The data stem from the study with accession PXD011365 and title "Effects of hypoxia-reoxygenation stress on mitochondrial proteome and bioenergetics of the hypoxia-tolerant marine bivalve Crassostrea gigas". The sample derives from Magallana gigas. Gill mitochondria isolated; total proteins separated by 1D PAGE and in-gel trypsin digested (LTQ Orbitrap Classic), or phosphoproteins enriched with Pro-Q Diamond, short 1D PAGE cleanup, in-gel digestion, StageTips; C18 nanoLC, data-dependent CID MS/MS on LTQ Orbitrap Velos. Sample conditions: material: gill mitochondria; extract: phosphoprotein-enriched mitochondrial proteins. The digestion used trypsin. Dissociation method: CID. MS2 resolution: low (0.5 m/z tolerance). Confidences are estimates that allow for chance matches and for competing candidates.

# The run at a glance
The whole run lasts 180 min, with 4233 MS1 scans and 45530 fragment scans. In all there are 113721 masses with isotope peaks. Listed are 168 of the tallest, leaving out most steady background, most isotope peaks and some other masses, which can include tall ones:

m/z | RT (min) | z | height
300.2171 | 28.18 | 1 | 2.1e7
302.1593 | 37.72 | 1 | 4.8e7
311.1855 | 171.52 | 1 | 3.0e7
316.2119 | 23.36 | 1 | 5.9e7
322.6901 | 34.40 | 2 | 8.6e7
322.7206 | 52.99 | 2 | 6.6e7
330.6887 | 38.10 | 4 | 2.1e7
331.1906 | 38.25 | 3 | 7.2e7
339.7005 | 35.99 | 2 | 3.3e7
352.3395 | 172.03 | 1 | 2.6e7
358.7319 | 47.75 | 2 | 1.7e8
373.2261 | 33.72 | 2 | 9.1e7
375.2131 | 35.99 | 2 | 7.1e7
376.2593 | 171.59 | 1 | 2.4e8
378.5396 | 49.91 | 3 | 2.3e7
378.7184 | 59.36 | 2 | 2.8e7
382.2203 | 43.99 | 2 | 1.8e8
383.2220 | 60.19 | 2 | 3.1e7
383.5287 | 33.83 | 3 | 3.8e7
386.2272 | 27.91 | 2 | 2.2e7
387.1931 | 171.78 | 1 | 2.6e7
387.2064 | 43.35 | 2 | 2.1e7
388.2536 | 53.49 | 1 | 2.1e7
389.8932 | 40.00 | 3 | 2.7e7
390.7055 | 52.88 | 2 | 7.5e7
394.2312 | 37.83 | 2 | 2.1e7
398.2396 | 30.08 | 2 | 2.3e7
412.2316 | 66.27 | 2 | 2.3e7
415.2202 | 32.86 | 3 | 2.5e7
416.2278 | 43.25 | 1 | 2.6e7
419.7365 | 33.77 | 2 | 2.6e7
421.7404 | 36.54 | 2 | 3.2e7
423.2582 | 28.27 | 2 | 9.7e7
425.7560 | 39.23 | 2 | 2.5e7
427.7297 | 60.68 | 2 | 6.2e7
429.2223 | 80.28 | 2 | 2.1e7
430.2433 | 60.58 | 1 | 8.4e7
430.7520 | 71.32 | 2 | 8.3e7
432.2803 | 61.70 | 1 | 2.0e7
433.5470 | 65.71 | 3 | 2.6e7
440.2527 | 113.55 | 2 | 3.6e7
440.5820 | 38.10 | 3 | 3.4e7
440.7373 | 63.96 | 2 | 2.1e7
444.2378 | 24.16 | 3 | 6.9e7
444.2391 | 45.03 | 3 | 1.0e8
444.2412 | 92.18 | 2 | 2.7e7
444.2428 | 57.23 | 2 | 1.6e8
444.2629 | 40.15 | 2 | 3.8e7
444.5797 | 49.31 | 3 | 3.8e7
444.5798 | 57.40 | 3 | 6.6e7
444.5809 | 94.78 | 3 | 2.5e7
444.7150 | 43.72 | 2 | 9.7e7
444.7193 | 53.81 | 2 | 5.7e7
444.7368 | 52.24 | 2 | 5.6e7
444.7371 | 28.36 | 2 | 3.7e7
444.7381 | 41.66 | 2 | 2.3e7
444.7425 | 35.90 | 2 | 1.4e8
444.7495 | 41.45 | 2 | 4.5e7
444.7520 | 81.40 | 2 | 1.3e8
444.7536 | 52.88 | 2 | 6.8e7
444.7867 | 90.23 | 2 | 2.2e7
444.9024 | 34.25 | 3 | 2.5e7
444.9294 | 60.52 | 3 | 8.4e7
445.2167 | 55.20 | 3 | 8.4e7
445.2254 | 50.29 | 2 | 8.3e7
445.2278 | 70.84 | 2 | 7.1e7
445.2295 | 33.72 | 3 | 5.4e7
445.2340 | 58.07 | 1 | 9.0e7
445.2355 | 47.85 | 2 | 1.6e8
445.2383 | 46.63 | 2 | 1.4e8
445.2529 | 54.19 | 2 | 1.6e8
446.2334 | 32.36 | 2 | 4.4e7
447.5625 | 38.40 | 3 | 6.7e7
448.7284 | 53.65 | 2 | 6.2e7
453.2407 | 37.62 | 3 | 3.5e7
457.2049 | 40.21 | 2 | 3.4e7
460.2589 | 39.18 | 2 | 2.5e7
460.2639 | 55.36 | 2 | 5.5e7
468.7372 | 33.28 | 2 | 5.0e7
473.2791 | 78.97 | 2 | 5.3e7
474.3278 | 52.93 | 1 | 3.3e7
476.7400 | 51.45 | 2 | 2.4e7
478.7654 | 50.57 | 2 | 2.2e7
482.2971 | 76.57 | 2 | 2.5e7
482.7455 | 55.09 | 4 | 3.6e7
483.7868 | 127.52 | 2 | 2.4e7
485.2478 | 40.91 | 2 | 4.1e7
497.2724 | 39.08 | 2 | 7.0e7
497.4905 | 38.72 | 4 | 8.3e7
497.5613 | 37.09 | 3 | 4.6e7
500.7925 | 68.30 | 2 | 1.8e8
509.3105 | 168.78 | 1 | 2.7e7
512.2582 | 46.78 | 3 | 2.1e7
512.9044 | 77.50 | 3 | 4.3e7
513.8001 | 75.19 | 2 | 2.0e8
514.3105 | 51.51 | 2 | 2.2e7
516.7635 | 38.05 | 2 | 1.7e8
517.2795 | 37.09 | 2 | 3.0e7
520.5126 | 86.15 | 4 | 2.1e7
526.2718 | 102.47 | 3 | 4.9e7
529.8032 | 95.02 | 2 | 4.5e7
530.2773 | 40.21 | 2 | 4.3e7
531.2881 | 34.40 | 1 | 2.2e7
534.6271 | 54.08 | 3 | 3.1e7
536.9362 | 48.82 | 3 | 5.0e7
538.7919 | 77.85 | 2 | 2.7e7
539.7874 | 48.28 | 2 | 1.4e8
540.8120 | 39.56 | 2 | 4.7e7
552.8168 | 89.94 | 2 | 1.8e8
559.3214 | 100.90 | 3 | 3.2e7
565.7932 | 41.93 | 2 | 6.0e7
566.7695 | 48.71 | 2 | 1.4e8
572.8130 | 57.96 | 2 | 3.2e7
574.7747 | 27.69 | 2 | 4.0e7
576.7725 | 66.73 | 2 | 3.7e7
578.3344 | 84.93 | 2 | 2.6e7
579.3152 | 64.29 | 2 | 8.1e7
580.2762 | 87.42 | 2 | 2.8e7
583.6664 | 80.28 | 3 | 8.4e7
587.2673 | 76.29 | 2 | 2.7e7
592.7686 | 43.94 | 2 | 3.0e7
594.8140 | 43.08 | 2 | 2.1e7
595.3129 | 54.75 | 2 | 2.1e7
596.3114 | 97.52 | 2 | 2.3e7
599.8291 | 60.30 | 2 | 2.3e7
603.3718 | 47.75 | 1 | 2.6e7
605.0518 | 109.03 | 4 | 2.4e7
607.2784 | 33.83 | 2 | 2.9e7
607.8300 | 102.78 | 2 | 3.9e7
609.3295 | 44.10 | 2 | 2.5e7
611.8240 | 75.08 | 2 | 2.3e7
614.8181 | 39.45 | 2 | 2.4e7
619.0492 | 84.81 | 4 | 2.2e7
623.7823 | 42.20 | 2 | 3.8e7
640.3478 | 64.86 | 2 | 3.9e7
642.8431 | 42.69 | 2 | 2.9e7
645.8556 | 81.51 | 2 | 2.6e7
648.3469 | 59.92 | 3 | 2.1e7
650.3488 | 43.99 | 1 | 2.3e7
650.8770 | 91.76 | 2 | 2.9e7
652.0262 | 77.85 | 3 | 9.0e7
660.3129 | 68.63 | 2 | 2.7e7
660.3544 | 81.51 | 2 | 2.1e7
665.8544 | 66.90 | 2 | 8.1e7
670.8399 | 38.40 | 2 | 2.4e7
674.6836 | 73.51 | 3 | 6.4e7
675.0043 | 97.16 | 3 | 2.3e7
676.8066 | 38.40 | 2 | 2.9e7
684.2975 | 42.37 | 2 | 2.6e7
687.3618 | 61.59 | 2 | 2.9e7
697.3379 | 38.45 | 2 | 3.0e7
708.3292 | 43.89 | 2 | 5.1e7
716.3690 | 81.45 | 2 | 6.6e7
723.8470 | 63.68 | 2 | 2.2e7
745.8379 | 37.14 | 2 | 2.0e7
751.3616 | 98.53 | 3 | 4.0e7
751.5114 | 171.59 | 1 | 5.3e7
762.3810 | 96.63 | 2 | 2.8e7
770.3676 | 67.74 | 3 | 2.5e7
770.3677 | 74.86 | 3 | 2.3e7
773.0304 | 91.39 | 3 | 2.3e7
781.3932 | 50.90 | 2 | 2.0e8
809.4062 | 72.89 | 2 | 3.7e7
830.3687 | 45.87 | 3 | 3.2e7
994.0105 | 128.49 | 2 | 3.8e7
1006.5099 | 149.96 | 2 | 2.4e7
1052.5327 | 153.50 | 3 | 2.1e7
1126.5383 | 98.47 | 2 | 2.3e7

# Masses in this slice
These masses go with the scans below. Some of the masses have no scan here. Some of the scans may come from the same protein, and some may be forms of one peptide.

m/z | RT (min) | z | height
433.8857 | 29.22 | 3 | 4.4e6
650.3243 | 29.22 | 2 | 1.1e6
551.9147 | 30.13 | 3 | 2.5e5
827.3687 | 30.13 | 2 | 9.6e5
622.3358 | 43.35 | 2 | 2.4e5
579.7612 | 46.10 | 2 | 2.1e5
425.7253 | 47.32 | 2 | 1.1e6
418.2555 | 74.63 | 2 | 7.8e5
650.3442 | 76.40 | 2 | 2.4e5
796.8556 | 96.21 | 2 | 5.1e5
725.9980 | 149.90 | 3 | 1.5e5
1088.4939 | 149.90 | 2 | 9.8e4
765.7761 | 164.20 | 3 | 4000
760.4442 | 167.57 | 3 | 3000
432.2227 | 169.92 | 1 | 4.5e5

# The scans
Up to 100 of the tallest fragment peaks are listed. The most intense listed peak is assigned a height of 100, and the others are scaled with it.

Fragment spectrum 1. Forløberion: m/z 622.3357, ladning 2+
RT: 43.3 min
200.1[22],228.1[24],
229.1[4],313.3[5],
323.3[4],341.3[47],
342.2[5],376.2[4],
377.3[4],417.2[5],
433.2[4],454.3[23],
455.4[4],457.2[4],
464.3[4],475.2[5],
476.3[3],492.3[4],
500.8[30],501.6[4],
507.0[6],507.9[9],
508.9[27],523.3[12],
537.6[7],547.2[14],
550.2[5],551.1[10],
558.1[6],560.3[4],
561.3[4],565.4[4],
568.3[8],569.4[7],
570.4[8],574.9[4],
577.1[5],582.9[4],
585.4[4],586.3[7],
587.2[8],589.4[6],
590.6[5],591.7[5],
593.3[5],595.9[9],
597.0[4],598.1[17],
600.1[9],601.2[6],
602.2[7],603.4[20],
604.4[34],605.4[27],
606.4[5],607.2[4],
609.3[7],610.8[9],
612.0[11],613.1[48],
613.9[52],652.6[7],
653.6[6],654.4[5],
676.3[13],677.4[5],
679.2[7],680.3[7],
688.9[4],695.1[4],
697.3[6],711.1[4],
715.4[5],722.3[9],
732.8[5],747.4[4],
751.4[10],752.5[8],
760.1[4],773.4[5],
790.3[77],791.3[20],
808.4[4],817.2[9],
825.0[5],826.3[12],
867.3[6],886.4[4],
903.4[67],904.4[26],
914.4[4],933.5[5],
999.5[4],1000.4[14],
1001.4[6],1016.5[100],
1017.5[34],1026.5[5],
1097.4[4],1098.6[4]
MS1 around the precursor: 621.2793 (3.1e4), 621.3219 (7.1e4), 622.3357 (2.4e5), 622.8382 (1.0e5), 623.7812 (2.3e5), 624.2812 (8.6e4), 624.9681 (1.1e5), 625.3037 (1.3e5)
Proposed sequence: NILINENNTAK (0.99)
Fragment annotation: 200.1 -> a2 or y2-18; 228.1 -> b2; 313.3 -> a3; 341.3 -> b3; 433.2 -> y4; 454.3 -> b4; 455.4 -> b4 M+1; 508.9 -> y9^2; 547.2 -> y5; 550.2 -> b5-18; 568.3 -> b5; 613.1 -> p-18^2; 676.3 -> y6; 677.4 -> y6 M+1; 679.2 -> b6-18; 680.3 -> b6-17; 697.3 -> b6; 790.3 -> y7; 791.3 -> y7 M+1; 903.4 -> y8; 904.4 -> y8 M+1; 999.5 -> y9-17; 1016.5 -> y9; 1017.5 -> y9 M+1; 1026.5 -> b9

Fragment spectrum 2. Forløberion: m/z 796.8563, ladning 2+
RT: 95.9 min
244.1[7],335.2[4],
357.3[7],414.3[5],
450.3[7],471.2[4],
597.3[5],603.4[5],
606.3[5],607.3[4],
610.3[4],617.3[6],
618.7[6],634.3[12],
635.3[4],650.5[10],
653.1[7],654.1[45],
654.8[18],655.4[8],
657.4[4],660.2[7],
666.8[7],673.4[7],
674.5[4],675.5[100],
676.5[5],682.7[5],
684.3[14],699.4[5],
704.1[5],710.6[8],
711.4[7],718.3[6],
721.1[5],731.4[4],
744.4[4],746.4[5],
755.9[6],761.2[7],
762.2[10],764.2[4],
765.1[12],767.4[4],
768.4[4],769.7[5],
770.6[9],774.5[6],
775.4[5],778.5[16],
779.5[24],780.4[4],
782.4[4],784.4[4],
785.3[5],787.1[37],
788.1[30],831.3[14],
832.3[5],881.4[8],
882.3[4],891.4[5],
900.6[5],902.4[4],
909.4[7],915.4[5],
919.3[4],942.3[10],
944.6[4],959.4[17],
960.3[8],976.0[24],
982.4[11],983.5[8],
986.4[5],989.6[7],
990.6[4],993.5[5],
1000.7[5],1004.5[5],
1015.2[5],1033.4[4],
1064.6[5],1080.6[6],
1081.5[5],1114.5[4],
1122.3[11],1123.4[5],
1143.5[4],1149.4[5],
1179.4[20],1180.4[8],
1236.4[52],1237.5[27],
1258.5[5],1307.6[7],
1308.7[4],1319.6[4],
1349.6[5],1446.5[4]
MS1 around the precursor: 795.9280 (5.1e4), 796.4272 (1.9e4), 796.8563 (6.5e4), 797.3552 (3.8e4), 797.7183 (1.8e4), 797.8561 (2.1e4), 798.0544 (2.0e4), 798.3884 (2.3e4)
Proposed sequence: GWLGGYQM(+15.99)SFDTSK (0.99)
Fragment annotation: 244.1 -> b2; 335.2 -> y3; 357.3 -> b3; 414.3 -> b4; 450.3 -> y4; 471.2 -> b5; 597.3 -> y5; 606.3 -> a6; 634.3 -> b6; 635.3 -> b6 M+1; 675.5 -> y12^2; 684.3 -> y6; 744.4 -> b7-18; 762.2 -> b7; 831.3 -> y7; 832.3 -> y7 M+1; 891.4 -> b8-18; 909.4 -> b8; 942.3 -> y8-17; 959.4 -> y8; 960.3 -> y8 M+1; 1122.3 -> y9; 1123.4 -> y9 M+1; 1143.5 -> b10; 1179.4 -> y10; 1180.4 -> y10 M+1; 1236.4 -> y11; 1237.5 -> y11 M+1; 1258.5 -> b11; 1349.6 -> y12; 1446.5 -> b13

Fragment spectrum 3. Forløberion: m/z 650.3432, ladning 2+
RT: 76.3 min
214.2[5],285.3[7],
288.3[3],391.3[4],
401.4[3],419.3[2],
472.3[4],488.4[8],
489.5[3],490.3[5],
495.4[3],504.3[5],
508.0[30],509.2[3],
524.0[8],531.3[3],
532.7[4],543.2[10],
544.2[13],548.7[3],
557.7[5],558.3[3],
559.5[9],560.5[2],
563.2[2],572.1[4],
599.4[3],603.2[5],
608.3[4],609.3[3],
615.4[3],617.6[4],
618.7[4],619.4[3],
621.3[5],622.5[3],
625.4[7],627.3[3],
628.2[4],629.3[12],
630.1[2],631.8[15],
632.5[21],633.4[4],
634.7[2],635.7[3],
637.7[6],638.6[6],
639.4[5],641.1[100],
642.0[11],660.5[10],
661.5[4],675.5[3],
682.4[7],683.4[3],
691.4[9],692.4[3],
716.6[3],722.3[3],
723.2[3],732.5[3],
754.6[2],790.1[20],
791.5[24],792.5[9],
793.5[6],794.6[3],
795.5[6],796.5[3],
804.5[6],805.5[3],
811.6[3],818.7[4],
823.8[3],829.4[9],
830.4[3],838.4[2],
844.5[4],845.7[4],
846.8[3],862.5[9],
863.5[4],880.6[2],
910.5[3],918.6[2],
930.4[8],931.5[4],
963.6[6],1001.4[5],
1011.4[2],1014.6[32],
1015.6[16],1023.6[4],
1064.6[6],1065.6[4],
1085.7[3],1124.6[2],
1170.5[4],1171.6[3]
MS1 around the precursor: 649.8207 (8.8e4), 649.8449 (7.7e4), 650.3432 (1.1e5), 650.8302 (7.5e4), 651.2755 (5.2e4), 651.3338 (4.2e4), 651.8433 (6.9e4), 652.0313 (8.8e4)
Proposed sequence: YATTAMTASILR picked at isotope +1 (0.99)
Fragment annotation: 288.3 -> y2; 401.4 -> y3; 419.3 -> b4-18; 488.4 -> y4; 489.5 -> y4 M+1; 490.3 -> b5-18; 524.0 -> y10-18^2; 559.5 -> y5; 560.5 -> y5 M+1; 621.3 -> b6-18; 641.1 -> p-18^2; 660.5 -> y6; 661.5 -> y6 M+1; 722.3 -> b7-18; 791.5 -> y7; 792.5 -> y7 M+1; 844.5 -> y8-18; 862.5 -> y8; 863.5 -> y8 M+1; 963.6 -> y9; 1064.6 -> y10; 1065.6 -> y10 M+1; 1124.6 -> b11

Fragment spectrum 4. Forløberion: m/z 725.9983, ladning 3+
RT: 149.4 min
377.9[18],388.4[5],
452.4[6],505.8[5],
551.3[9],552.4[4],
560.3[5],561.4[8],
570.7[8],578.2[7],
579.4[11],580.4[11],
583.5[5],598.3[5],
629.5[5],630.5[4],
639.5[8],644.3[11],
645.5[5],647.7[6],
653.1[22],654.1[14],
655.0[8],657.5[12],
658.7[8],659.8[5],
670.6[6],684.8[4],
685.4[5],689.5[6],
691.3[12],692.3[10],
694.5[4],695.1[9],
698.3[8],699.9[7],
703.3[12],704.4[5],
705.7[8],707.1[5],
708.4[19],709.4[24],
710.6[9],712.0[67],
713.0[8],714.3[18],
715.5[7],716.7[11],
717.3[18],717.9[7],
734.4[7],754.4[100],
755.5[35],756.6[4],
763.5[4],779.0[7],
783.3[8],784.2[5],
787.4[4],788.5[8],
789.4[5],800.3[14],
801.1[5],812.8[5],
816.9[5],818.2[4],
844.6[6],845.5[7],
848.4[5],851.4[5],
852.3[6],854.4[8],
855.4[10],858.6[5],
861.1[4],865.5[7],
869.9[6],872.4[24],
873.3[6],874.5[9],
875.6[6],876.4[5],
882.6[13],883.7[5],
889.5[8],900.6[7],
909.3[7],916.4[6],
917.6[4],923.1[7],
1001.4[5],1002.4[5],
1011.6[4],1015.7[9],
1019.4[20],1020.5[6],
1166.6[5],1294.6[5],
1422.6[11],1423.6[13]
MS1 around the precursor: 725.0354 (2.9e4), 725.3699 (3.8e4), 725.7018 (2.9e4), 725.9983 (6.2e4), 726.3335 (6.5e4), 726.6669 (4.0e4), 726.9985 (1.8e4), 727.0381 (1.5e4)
Proposed sequence: SGGDNFMYFFQQPPGGLGEK (0.99)
Fragment annotation: 377.9 -> y8^2; 505.8 -> y10^2; 578.2 -> b6; 579.4 -> y11^2; 653.1 -> y12^2; 657.5 -> y7; 691.3 -> b7-18; 709.4 -> b7; 710.6 -> b7 M+1; 712.0 -> b12^2; 734.4 -> y13^2; 754.4 -> y8; 755.5 -> y8 M+1; 800.3 -> y14^2 or b14-18^2; 854.4 -> b8-18; 855.4 -> b8-17; 872.4 -> b8; 873.3 -> b8 M+1; 882.6 -> y9; 883.7 -> y9 M+1; 1001.4 -> b9-18; 1002.4 -> b9-17; 1015.7 -> b19^2; 1019.4 -> b9; 1020.5 -> b9 M+1; 1166.6 -> b10; 1294.6 -> b11; 1422.6 -> b12

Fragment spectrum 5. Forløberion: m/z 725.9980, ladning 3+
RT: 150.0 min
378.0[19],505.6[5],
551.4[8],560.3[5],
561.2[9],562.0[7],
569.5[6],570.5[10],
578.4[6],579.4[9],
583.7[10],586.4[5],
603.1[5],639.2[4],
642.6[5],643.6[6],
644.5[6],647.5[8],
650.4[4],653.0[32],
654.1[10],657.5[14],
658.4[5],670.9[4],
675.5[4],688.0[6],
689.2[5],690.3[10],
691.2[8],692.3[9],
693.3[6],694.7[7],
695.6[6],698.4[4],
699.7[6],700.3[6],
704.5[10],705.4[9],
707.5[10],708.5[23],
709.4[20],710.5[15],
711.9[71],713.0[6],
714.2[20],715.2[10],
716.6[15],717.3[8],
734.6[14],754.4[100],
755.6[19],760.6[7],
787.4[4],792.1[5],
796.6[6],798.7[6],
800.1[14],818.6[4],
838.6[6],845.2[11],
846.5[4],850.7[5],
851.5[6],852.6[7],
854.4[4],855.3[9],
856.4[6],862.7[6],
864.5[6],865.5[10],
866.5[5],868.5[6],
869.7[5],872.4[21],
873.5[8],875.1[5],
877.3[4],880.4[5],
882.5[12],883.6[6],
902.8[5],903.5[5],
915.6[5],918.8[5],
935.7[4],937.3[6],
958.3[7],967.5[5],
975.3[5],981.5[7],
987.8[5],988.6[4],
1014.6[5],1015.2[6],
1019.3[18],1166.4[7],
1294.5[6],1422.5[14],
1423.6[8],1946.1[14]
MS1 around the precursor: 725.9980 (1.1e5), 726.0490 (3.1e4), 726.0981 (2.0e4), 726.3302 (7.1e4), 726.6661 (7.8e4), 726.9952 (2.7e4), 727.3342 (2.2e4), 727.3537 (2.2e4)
Same precursor as scan 4. The peaks in common include scan 4's b12^2, y7, y8, y8^2, y9, y11^2, y12^2 and y13^2.
Proposed sequence: SGGDNFMYFFQQPPGGLGEK (0.99)
Fragment annotation: 378.0 -> y8^2; 561.2 -> b6-17; 570.5 -> y11-18^2; 578.4 -> b6; 579.4 -> y11^2; 583.7 -> b10^2; 653.0 -> y12^2; 657.5 -> y7; 658.4 -> y7 M+1; 692.3 -> b7-17; 711.9 -> b12^2; 734.6 -> y13^2; 754.4 -> y8; 755.6 -> y8 M+1; 760.6 -> b13^2; 800.1 -> y14^2 or b14-18^2; 854.4 -> b8-18; 855.3 -> b8-17; 856.4 -> b8-17 M+1; 872.4 -> b8; 882.5 -> y9; 883.6 -> y9 M+1; 1019.3 -> b9; 1166.4 -> b10; 1294.5 -> b11; 1422.5 -> b12; 1423.6 -> b12 M+1

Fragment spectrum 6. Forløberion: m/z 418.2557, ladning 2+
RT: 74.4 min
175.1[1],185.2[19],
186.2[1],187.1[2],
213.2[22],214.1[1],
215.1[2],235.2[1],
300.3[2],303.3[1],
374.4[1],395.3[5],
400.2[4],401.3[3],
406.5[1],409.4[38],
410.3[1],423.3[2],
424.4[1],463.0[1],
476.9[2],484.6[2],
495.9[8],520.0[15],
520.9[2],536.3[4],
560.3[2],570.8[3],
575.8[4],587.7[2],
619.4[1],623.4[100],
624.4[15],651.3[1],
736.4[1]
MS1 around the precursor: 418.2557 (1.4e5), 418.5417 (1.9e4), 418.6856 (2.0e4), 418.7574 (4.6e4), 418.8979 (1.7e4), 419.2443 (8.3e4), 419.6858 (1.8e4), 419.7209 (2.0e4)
Proposed sequence: VISIFTR (0.99)
Fragment annotation: 185.2 -> a2; 213.2 -> b2; 300.3 -> b3; 395.3 -> b4-18; 409.4 -> p-18^2; 423.3 -> y3; 536.3 -> y4; 560.3 -> b5; 623.4 -> y5; 624.4 -> y5 M+1

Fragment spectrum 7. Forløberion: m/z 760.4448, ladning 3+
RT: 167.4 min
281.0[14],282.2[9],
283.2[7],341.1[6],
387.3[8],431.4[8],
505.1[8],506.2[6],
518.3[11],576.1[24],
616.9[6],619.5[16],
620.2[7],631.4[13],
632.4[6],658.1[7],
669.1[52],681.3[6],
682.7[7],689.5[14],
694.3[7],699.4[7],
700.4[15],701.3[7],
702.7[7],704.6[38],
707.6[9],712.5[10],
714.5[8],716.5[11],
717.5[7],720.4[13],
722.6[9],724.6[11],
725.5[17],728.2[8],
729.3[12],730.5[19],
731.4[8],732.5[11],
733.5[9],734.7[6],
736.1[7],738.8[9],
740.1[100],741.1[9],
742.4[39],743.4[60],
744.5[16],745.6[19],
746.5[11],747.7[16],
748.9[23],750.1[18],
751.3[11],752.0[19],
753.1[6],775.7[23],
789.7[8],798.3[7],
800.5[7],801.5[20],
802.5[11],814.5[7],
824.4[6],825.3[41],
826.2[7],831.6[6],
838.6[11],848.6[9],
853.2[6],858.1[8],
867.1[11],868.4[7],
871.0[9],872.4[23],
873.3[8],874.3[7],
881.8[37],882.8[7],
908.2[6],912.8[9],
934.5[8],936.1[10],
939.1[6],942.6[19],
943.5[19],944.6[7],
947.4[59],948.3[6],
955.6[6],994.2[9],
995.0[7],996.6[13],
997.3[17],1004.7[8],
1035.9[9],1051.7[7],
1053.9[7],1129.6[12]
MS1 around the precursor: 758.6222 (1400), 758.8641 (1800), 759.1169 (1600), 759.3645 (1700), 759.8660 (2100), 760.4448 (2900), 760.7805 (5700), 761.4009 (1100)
Proposed sequence: (+42.01)-SSAVMIVAAAVSVPFIAILLHK (0.99)
Fragment annotation: 387.3 -> b4; 518.3 -> b5; 576.1 -> y10^2; 619.5 -> y11^2; 631.4 -> b6; 632.4 -> b6 M+1; 669.1 -> y12^2; 704.6 -> y13^2; 712.5 -> b7-18; 730.5 -> b7; 731.4 -> b7 M+1; 740.1 -> y14^2; 775.7 -> y15^2; 801.5 -> b8; 802.5 -> b8 M+1; 825.3 -> y16^2; 872.4 -> b9; 873.3 -> b9 M+1; 881.8 -> y17^2; 947.4 -> y18^2; 996.6 -> y19^2; 1051.7 -> y9; 1129.6 -> b12

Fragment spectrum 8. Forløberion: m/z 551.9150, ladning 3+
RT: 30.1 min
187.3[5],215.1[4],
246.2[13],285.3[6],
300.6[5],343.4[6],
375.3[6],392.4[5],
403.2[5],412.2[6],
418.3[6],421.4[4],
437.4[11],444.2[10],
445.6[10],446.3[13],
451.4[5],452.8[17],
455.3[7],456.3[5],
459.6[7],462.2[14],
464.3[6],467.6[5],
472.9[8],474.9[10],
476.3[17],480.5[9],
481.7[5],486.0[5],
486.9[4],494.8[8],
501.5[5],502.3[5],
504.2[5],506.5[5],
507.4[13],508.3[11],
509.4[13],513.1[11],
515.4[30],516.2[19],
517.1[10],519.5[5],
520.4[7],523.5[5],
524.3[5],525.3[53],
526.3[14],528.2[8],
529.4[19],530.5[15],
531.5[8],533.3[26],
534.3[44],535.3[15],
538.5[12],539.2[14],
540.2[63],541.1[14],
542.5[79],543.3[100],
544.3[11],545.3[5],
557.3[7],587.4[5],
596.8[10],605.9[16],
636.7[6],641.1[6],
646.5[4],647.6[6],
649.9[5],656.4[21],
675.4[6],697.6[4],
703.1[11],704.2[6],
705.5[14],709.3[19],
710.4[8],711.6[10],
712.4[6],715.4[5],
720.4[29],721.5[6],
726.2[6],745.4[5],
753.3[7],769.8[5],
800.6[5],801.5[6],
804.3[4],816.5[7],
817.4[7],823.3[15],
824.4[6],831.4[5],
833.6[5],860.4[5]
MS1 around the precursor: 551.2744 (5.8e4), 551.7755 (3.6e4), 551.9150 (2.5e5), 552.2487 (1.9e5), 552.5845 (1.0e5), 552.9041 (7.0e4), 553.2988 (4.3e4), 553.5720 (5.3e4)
Proposed sequence: TLQTVC(+57.02)QNC(+57.02)SSEAR (0.99)
Fragment annotation: 215.1 -> b2; 246.2 -> y2; 444.2 -> b4; 462.2 -> y4; 476.3 -> y8^2; 525.3 -> b5-18; 526.3 -> b5-18 M+1; 543.3 -> b5; 544.3 -> b5 M+1; 596.8 -> b10^2 or y10-18^2; 605.9 -> y10^2; 656.4 -> y11^2; 709.3 -> y6; 710.4 -> y6 M+1; 720.4 -> y12^2; 823.3 -> y7; 824.4 -> y7 M+1; 831.4 -> b7

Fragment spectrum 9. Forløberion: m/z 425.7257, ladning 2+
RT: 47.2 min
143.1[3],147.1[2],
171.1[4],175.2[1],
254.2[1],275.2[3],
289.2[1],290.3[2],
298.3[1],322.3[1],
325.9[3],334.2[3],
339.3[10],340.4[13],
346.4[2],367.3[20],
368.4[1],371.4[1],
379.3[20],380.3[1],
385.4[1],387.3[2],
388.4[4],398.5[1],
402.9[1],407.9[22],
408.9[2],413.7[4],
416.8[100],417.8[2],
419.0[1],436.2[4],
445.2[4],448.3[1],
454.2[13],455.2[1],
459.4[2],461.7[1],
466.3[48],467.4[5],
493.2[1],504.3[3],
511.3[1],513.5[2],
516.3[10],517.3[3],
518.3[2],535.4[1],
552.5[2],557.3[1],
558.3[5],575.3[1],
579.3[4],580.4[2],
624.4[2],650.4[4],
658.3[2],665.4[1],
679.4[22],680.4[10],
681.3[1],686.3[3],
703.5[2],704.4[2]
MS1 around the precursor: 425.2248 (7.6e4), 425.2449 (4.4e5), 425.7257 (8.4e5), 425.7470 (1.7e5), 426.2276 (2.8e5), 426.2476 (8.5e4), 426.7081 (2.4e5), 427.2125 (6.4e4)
Proposed sequence: EAALSGFR (0.90)
Fragment annotation: 325.9 -> y6^2; 367.3 -> b4-18; 368.4 -> b4-18 M+1; 379.3 -> y3; 380.3 -> y3 M+1; 416.8 -> p-18^2; 454.2 -> b5-18; 455.2 -> b5-18 M+1; 466.3 -> y4; 467.4 -> y4 M+1; 579.3 -> y5; 650.4 -> y6; 658.3 -> b7-18; 703.5 -> y7-18

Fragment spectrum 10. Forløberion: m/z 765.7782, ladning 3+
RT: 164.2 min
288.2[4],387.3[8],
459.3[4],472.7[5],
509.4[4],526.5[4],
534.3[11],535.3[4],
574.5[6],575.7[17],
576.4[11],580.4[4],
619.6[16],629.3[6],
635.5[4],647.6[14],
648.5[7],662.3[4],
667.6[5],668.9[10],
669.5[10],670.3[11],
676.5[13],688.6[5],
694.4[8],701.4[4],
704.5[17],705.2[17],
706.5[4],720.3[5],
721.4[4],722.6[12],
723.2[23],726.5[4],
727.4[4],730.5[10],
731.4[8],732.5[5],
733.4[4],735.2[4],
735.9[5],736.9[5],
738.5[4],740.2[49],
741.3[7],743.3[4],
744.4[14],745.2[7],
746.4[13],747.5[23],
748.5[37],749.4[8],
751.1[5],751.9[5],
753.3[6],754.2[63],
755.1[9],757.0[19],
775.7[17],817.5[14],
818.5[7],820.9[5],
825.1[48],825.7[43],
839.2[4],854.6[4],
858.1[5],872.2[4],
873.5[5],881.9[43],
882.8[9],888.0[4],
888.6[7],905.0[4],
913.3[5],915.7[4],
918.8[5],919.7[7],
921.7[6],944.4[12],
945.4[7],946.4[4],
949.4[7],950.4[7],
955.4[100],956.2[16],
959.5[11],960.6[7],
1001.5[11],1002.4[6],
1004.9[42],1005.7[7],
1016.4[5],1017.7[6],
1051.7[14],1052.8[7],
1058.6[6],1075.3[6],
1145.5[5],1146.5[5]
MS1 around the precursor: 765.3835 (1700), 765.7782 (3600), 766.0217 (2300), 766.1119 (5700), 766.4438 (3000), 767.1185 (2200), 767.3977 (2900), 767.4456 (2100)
Against scan 7, this peptide measures about 16.00 Da heavier. Recurring here: that scan's y9, y11^2, y12^2, y13^2, y14^2, y15^2, y16^2 and y17^2. Shifted by that mass: that scan's b5 to 534.3, b6 to 647.6, b7 to 746.4, b8 to 817.5, b9 to 888.6.
Proposed sequence: (+42.01)-SSAVM(+15.99)IVAAAVSVPFIAILLHK (0.99)
Fragment annotation: 288.2 -> b3; 387.3 -> b4; 534.3 -> b5; 535.3 -> b5 M+1; 619.6 -> y11^2; 647.6 -> b6; 648.5 -> b6 M+1; 668.9 -> y12^2; 670.3 -> y19^3; 676.5 -> y6-18; 694.4 -> y6; 704.5 -> y13^2; 740.2 -> y14^2; 746.4 -> b7; 775.7 -> y15^2; 817.5 -> b8; 818.5 -> b8 M+1; 825.1 -> y16^2; 881.9 -> y17^2; 888.6 -> b9; 955.4 -> y18^2; 959.5 -> b10; 960.6 -> b10 M+1; 1004.9 -> y19^2; 1051.7 -> y9; 1052.8 -> y9 M+1; 1058.6 -> b11

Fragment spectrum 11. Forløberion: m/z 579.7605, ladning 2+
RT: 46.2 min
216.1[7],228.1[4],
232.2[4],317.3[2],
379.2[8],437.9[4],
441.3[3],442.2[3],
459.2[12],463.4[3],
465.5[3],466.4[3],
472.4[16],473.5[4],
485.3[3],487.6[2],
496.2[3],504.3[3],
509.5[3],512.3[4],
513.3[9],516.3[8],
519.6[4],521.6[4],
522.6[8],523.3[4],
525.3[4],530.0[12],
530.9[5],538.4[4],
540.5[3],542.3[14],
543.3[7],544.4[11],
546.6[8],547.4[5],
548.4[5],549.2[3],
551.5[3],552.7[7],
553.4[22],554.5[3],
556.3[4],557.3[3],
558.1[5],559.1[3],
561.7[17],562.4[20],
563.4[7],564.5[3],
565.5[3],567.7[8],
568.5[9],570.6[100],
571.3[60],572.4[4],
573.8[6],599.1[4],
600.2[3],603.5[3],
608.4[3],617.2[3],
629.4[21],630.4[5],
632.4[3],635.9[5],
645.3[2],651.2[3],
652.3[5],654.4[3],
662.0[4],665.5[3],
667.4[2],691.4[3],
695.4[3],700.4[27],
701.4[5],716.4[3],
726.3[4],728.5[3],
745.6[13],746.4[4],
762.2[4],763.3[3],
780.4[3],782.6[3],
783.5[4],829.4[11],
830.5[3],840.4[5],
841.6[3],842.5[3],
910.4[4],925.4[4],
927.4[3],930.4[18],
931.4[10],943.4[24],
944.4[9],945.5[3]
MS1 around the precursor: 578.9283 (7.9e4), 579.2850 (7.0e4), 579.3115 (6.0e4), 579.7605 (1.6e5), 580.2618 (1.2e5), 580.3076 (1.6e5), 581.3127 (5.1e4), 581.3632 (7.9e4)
Proposed sequence: NTNEASYFGR (0.99)
Fragment annotation: 216.1 -> b2; 232.2 -> y2; 379.2 -> y3; 441.3 -> b4-18; 459.2 -> b4; 472.4 -> y8^2; 542.3 -> y4; 543.3 -> y4 M+1; 570.6 -> p-18^2; 617.2 -> b6; 629.4 -> y5; 630.4 -> y5 M+1; 700.4 -> y6; 701.4 -> y6 M+1; 780.4 -> b7; 829.4 -> y7; 830.5 -> y7 M+1; 925.4 -> y8-18; 927.4 -> b8; 943.4 -> y8; 944.4 -> y8 M+1

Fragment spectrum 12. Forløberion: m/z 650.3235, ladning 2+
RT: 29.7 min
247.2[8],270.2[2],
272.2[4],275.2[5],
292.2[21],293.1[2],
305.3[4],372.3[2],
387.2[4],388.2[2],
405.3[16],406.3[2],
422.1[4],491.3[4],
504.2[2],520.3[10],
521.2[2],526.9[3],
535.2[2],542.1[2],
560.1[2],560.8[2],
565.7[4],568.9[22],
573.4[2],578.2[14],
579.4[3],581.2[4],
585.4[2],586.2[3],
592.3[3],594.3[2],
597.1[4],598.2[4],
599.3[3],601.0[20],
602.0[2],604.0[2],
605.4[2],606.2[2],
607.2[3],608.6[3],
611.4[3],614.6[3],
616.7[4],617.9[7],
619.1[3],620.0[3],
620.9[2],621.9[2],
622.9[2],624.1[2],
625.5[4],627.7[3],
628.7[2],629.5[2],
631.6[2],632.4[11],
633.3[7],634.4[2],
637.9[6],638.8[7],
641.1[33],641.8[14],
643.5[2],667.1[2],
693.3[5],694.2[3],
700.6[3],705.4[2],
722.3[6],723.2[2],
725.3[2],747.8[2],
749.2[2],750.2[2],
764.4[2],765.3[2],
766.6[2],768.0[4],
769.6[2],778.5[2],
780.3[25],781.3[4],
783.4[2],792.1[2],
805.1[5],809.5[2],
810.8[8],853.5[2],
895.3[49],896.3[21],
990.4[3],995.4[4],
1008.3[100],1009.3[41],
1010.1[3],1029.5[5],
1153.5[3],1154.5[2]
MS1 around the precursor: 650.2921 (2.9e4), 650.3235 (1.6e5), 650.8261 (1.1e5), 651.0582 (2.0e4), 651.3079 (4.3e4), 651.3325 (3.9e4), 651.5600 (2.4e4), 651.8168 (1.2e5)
Proposed sequence: YKIDSDSSVSAK (0.99)
Fragment annotation: 292.2 -> b2; 305.3 -> y3; 405.3 -> b3; 406.3 -> b3 M+1; 491.3 -> y5; 520.3 -> b4; 521.2 -> b4 M+1; 568.9 -> y11^2; 578.2 -> y6; 607.2 -> b5; 641.1 -> p-18^2; 693.3 -> y7; 694.2 -> y7 M+1; 705.4 -> b6-17; 722.3 -> b6; 723.2 -> b6 M+1; 780.3 -> y8; 895.3 -> y9; 990.4 -> y10-18; 995.4 -> b9; 1008.3 -> y10; 1009.3 -> y10 M+1; 1153.5 -> b11; 1154.5 -> b11 M+1

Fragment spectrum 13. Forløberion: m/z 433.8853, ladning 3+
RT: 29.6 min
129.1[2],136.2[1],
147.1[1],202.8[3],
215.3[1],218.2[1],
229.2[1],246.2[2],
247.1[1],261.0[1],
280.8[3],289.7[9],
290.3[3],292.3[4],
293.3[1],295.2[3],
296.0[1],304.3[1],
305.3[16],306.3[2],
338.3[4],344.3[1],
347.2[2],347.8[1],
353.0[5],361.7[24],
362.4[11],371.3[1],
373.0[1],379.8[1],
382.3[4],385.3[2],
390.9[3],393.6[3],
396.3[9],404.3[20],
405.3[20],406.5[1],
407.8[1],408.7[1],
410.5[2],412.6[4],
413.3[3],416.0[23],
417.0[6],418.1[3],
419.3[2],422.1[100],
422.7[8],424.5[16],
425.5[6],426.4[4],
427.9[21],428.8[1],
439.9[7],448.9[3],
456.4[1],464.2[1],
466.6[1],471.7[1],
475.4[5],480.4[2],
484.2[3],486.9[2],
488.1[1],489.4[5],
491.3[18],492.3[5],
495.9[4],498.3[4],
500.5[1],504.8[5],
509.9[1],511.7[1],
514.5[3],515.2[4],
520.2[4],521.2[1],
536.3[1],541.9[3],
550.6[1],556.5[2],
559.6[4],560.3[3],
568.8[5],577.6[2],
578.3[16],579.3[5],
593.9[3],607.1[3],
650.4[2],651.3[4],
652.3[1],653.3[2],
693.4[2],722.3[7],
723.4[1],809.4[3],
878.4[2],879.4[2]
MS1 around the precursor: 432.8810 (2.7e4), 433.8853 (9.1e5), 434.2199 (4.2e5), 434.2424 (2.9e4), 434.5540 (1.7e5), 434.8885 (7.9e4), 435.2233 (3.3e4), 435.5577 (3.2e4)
The same neutral mass as scan 12, at another charge and at about the same time. The peaks in common include scan 12's b2, b4, b6, y3, y5 and y6.
Proposed sequence: YKIDSDSSVSAK (0.99)
Fragment annotation: 289.7 -> y6^2; 292.3 -> b2; 305.3 -> y3; 361.7 -> b6^2; 390.9 -> y8^2; 396.3 -> b7-18^2; 404.3 -> y4; 427.9 -> p-18^3; 491.3 -> y5; 492.3 -> y5 M+1; 498.3 -> b9^2; 504.8 -> y10^2; 520.2 -> b4; 521.2 -> b4 M+1; 541.9 -> b10^2; 578.3 -> y6; 579.3 -> y6 M+1; 722.3 -> b6; 723.4 -> b6 M+1; 809.4 -> b7

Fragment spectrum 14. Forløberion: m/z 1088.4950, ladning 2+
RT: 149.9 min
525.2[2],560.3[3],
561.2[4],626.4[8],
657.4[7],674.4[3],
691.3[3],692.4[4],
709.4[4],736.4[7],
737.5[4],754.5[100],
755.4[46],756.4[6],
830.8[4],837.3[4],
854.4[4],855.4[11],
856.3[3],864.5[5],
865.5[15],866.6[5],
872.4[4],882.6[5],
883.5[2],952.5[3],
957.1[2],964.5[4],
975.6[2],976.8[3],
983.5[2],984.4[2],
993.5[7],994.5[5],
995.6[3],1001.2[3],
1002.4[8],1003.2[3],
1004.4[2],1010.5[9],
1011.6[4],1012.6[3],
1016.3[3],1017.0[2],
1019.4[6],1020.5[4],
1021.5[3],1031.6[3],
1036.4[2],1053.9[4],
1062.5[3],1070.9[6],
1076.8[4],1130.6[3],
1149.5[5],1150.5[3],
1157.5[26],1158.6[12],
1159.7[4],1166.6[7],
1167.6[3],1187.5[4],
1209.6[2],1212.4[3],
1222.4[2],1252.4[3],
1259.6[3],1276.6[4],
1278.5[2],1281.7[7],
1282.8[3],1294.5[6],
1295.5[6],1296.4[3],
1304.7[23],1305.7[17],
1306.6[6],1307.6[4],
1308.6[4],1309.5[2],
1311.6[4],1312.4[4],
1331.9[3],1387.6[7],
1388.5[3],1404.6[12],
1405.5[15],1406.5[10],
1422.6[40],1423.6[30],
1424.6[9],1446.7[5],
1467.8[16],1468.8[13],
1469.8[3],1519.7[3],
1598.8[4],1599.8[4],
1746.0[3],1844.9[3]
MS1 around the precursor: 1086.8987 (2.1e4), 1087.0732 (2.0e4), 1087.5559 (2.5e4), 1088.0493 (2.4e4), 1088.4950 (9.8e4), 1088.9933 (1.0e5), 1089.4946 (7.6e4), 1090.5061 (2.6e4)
The same neutral mass as scan 4, at another charge. Shared peaks include that scan's b8, b9, b10, b11, b12, y7, y8 and y9.
Proposed sequence: SGGDNFMYFFQQPPGGLGEK (0.99)
Fragment annotation: 561.2 -> b6-17; 657.4 -> y7; 691.3 -> b7-18; 709.4 -> b7; 736.4 -> y8-18; 754.5 -> y8; 755.4 -> y8 M+1; 854.4 -> b8-18; 855.4 -> b8-17; 856.3 -> b8-17 M+1; 865.5 -> y9-17; 866.6 -> y9-17 M+1; 872.4 -> b8; 882.6 -> y9; 883.5 -> y9 M+1; 993.5 -> y10-17; 994.5 -> y10-17 M+1; 1002.4 -> b9-17; 1003.2 -> b9-17 M+1; 1010.5 -> y10; 1011.6 -> y10 M+1; 1019.4 -> b9; 1020.5 -> b9 M+1; 1149.5 -> b10-17; 1150.5 -> b10-17 M+1; 1157.5 -> y11; 1158.6 -> y11 M+1; 1166.6 -> b10; 1167.6 -> b10 M+1; 1294.5 -> b11; 1295.5 -> b11 M+1; 1304.7 -> y12; 1305.7 -> y12 M+1; 1404.6 -> b12-18; 1405.5 -> b12-17; 1406.5 -> b12-17 M+1; 1422.6 -> b12; 1423.6 -> b12 M+1; 1467.8 -> y13; 1468.8 -> y13 M+1; 1519.7 -> b13; 1598.8 -> y14; 1599.8 -> y14 M+1

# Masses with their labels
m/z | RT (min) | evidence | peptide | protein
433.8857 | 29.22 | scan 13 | YKIDSDSSVSAK | Voltage-dependent anion-selective channel protein 2 (K1QXY2)
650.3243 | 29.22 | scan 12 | YKIDSDSSVSAK | Voltage-dependent anion-selective channel protein 2 (K1QXY2)
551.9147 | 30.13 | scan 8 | TLQTVC(+57.02)QNC(+57.02)SSEAR | Glycosyltransferase 2-like domain-containing protein (A0A8W8LL96)
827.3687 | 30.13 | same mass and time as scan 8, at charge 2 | TLQTVC(+57.02)QNC(+57.02)SSEAR | Glycosyltransferase 2-like domain-containing protein (A0A8W8LL96)
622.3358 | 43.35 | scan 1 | NILINENNTAK | Tyrosine-protein kinase (K1R5N7)
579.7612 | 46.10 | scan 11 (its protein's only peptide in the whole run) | NTNEASYFGR | Glycoprotein-N-acetylgalactosamine 3-beta-galactosyltransferase 1 (K1QWS4) (rests on one peptide)
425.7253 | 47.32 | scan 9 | EAALSGFR | Glycosyltransferase 2-like domain-containing protein (A0A8W8LL96)
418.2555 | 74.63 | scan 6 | VISIFTR | Glycosyltransferase 2-like domain-containing protein (A0A8W8LL96)
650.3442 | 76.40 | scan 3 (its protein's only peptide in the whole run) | YATTAMTASILR picked at isotope +1 | Aspartyl aminopeptidase (K1Q8P7) (rests on one peptide)
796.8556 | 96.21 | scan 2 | GWLGGYQM(+15.99)SFDTSK | Voltage-dependent anion-selective channel protein 2 (K1QXY2)
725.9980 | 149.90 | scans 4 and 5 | SGGDNFMYFFQQPPGGLGEK | Glycosyltransferase 2-like domain-containing protein (A0A8W8LL96)
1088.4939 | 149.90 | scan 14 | SGGDNFMYFFQQPPGGLGEK | Glycosyltransferase 2-like domain-containing protein (A0A8W8LL96)
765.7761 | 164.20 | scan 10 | (+42.01)-SSAVM(+15.99)IVAAAVSVPFIAILLHK | Glycosyltransferase 2-like domain-containing protein (A0A8W8LL96)
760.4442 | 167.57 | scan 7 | (+42.01)-SSAVMIVAAAVSVPFIAILLHK | Glycosyltransferase 2-like domain-containing protein (A0A8W8LL96)
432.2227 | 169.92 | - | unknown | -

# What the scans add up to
- Scans 2, 12 and 13: 2 peptides of Voltage-dependent anion-selective channel protein 2 (CGI_10008722, K1QXY2, Magallana gigas). These scans cover residues 182-195 and 258-269 of its 316 residues.
- Scans 4, 5, 6, 7, 8, 9, 10 and 14: 5 peptides of Glycosyltransferase 2-like domain-containing protein (A0A8W8LL96, Magallana gigas). These scans cover residues 2-23, 35-41, 108-127, 130-137 and 274-287 of its 511 residues.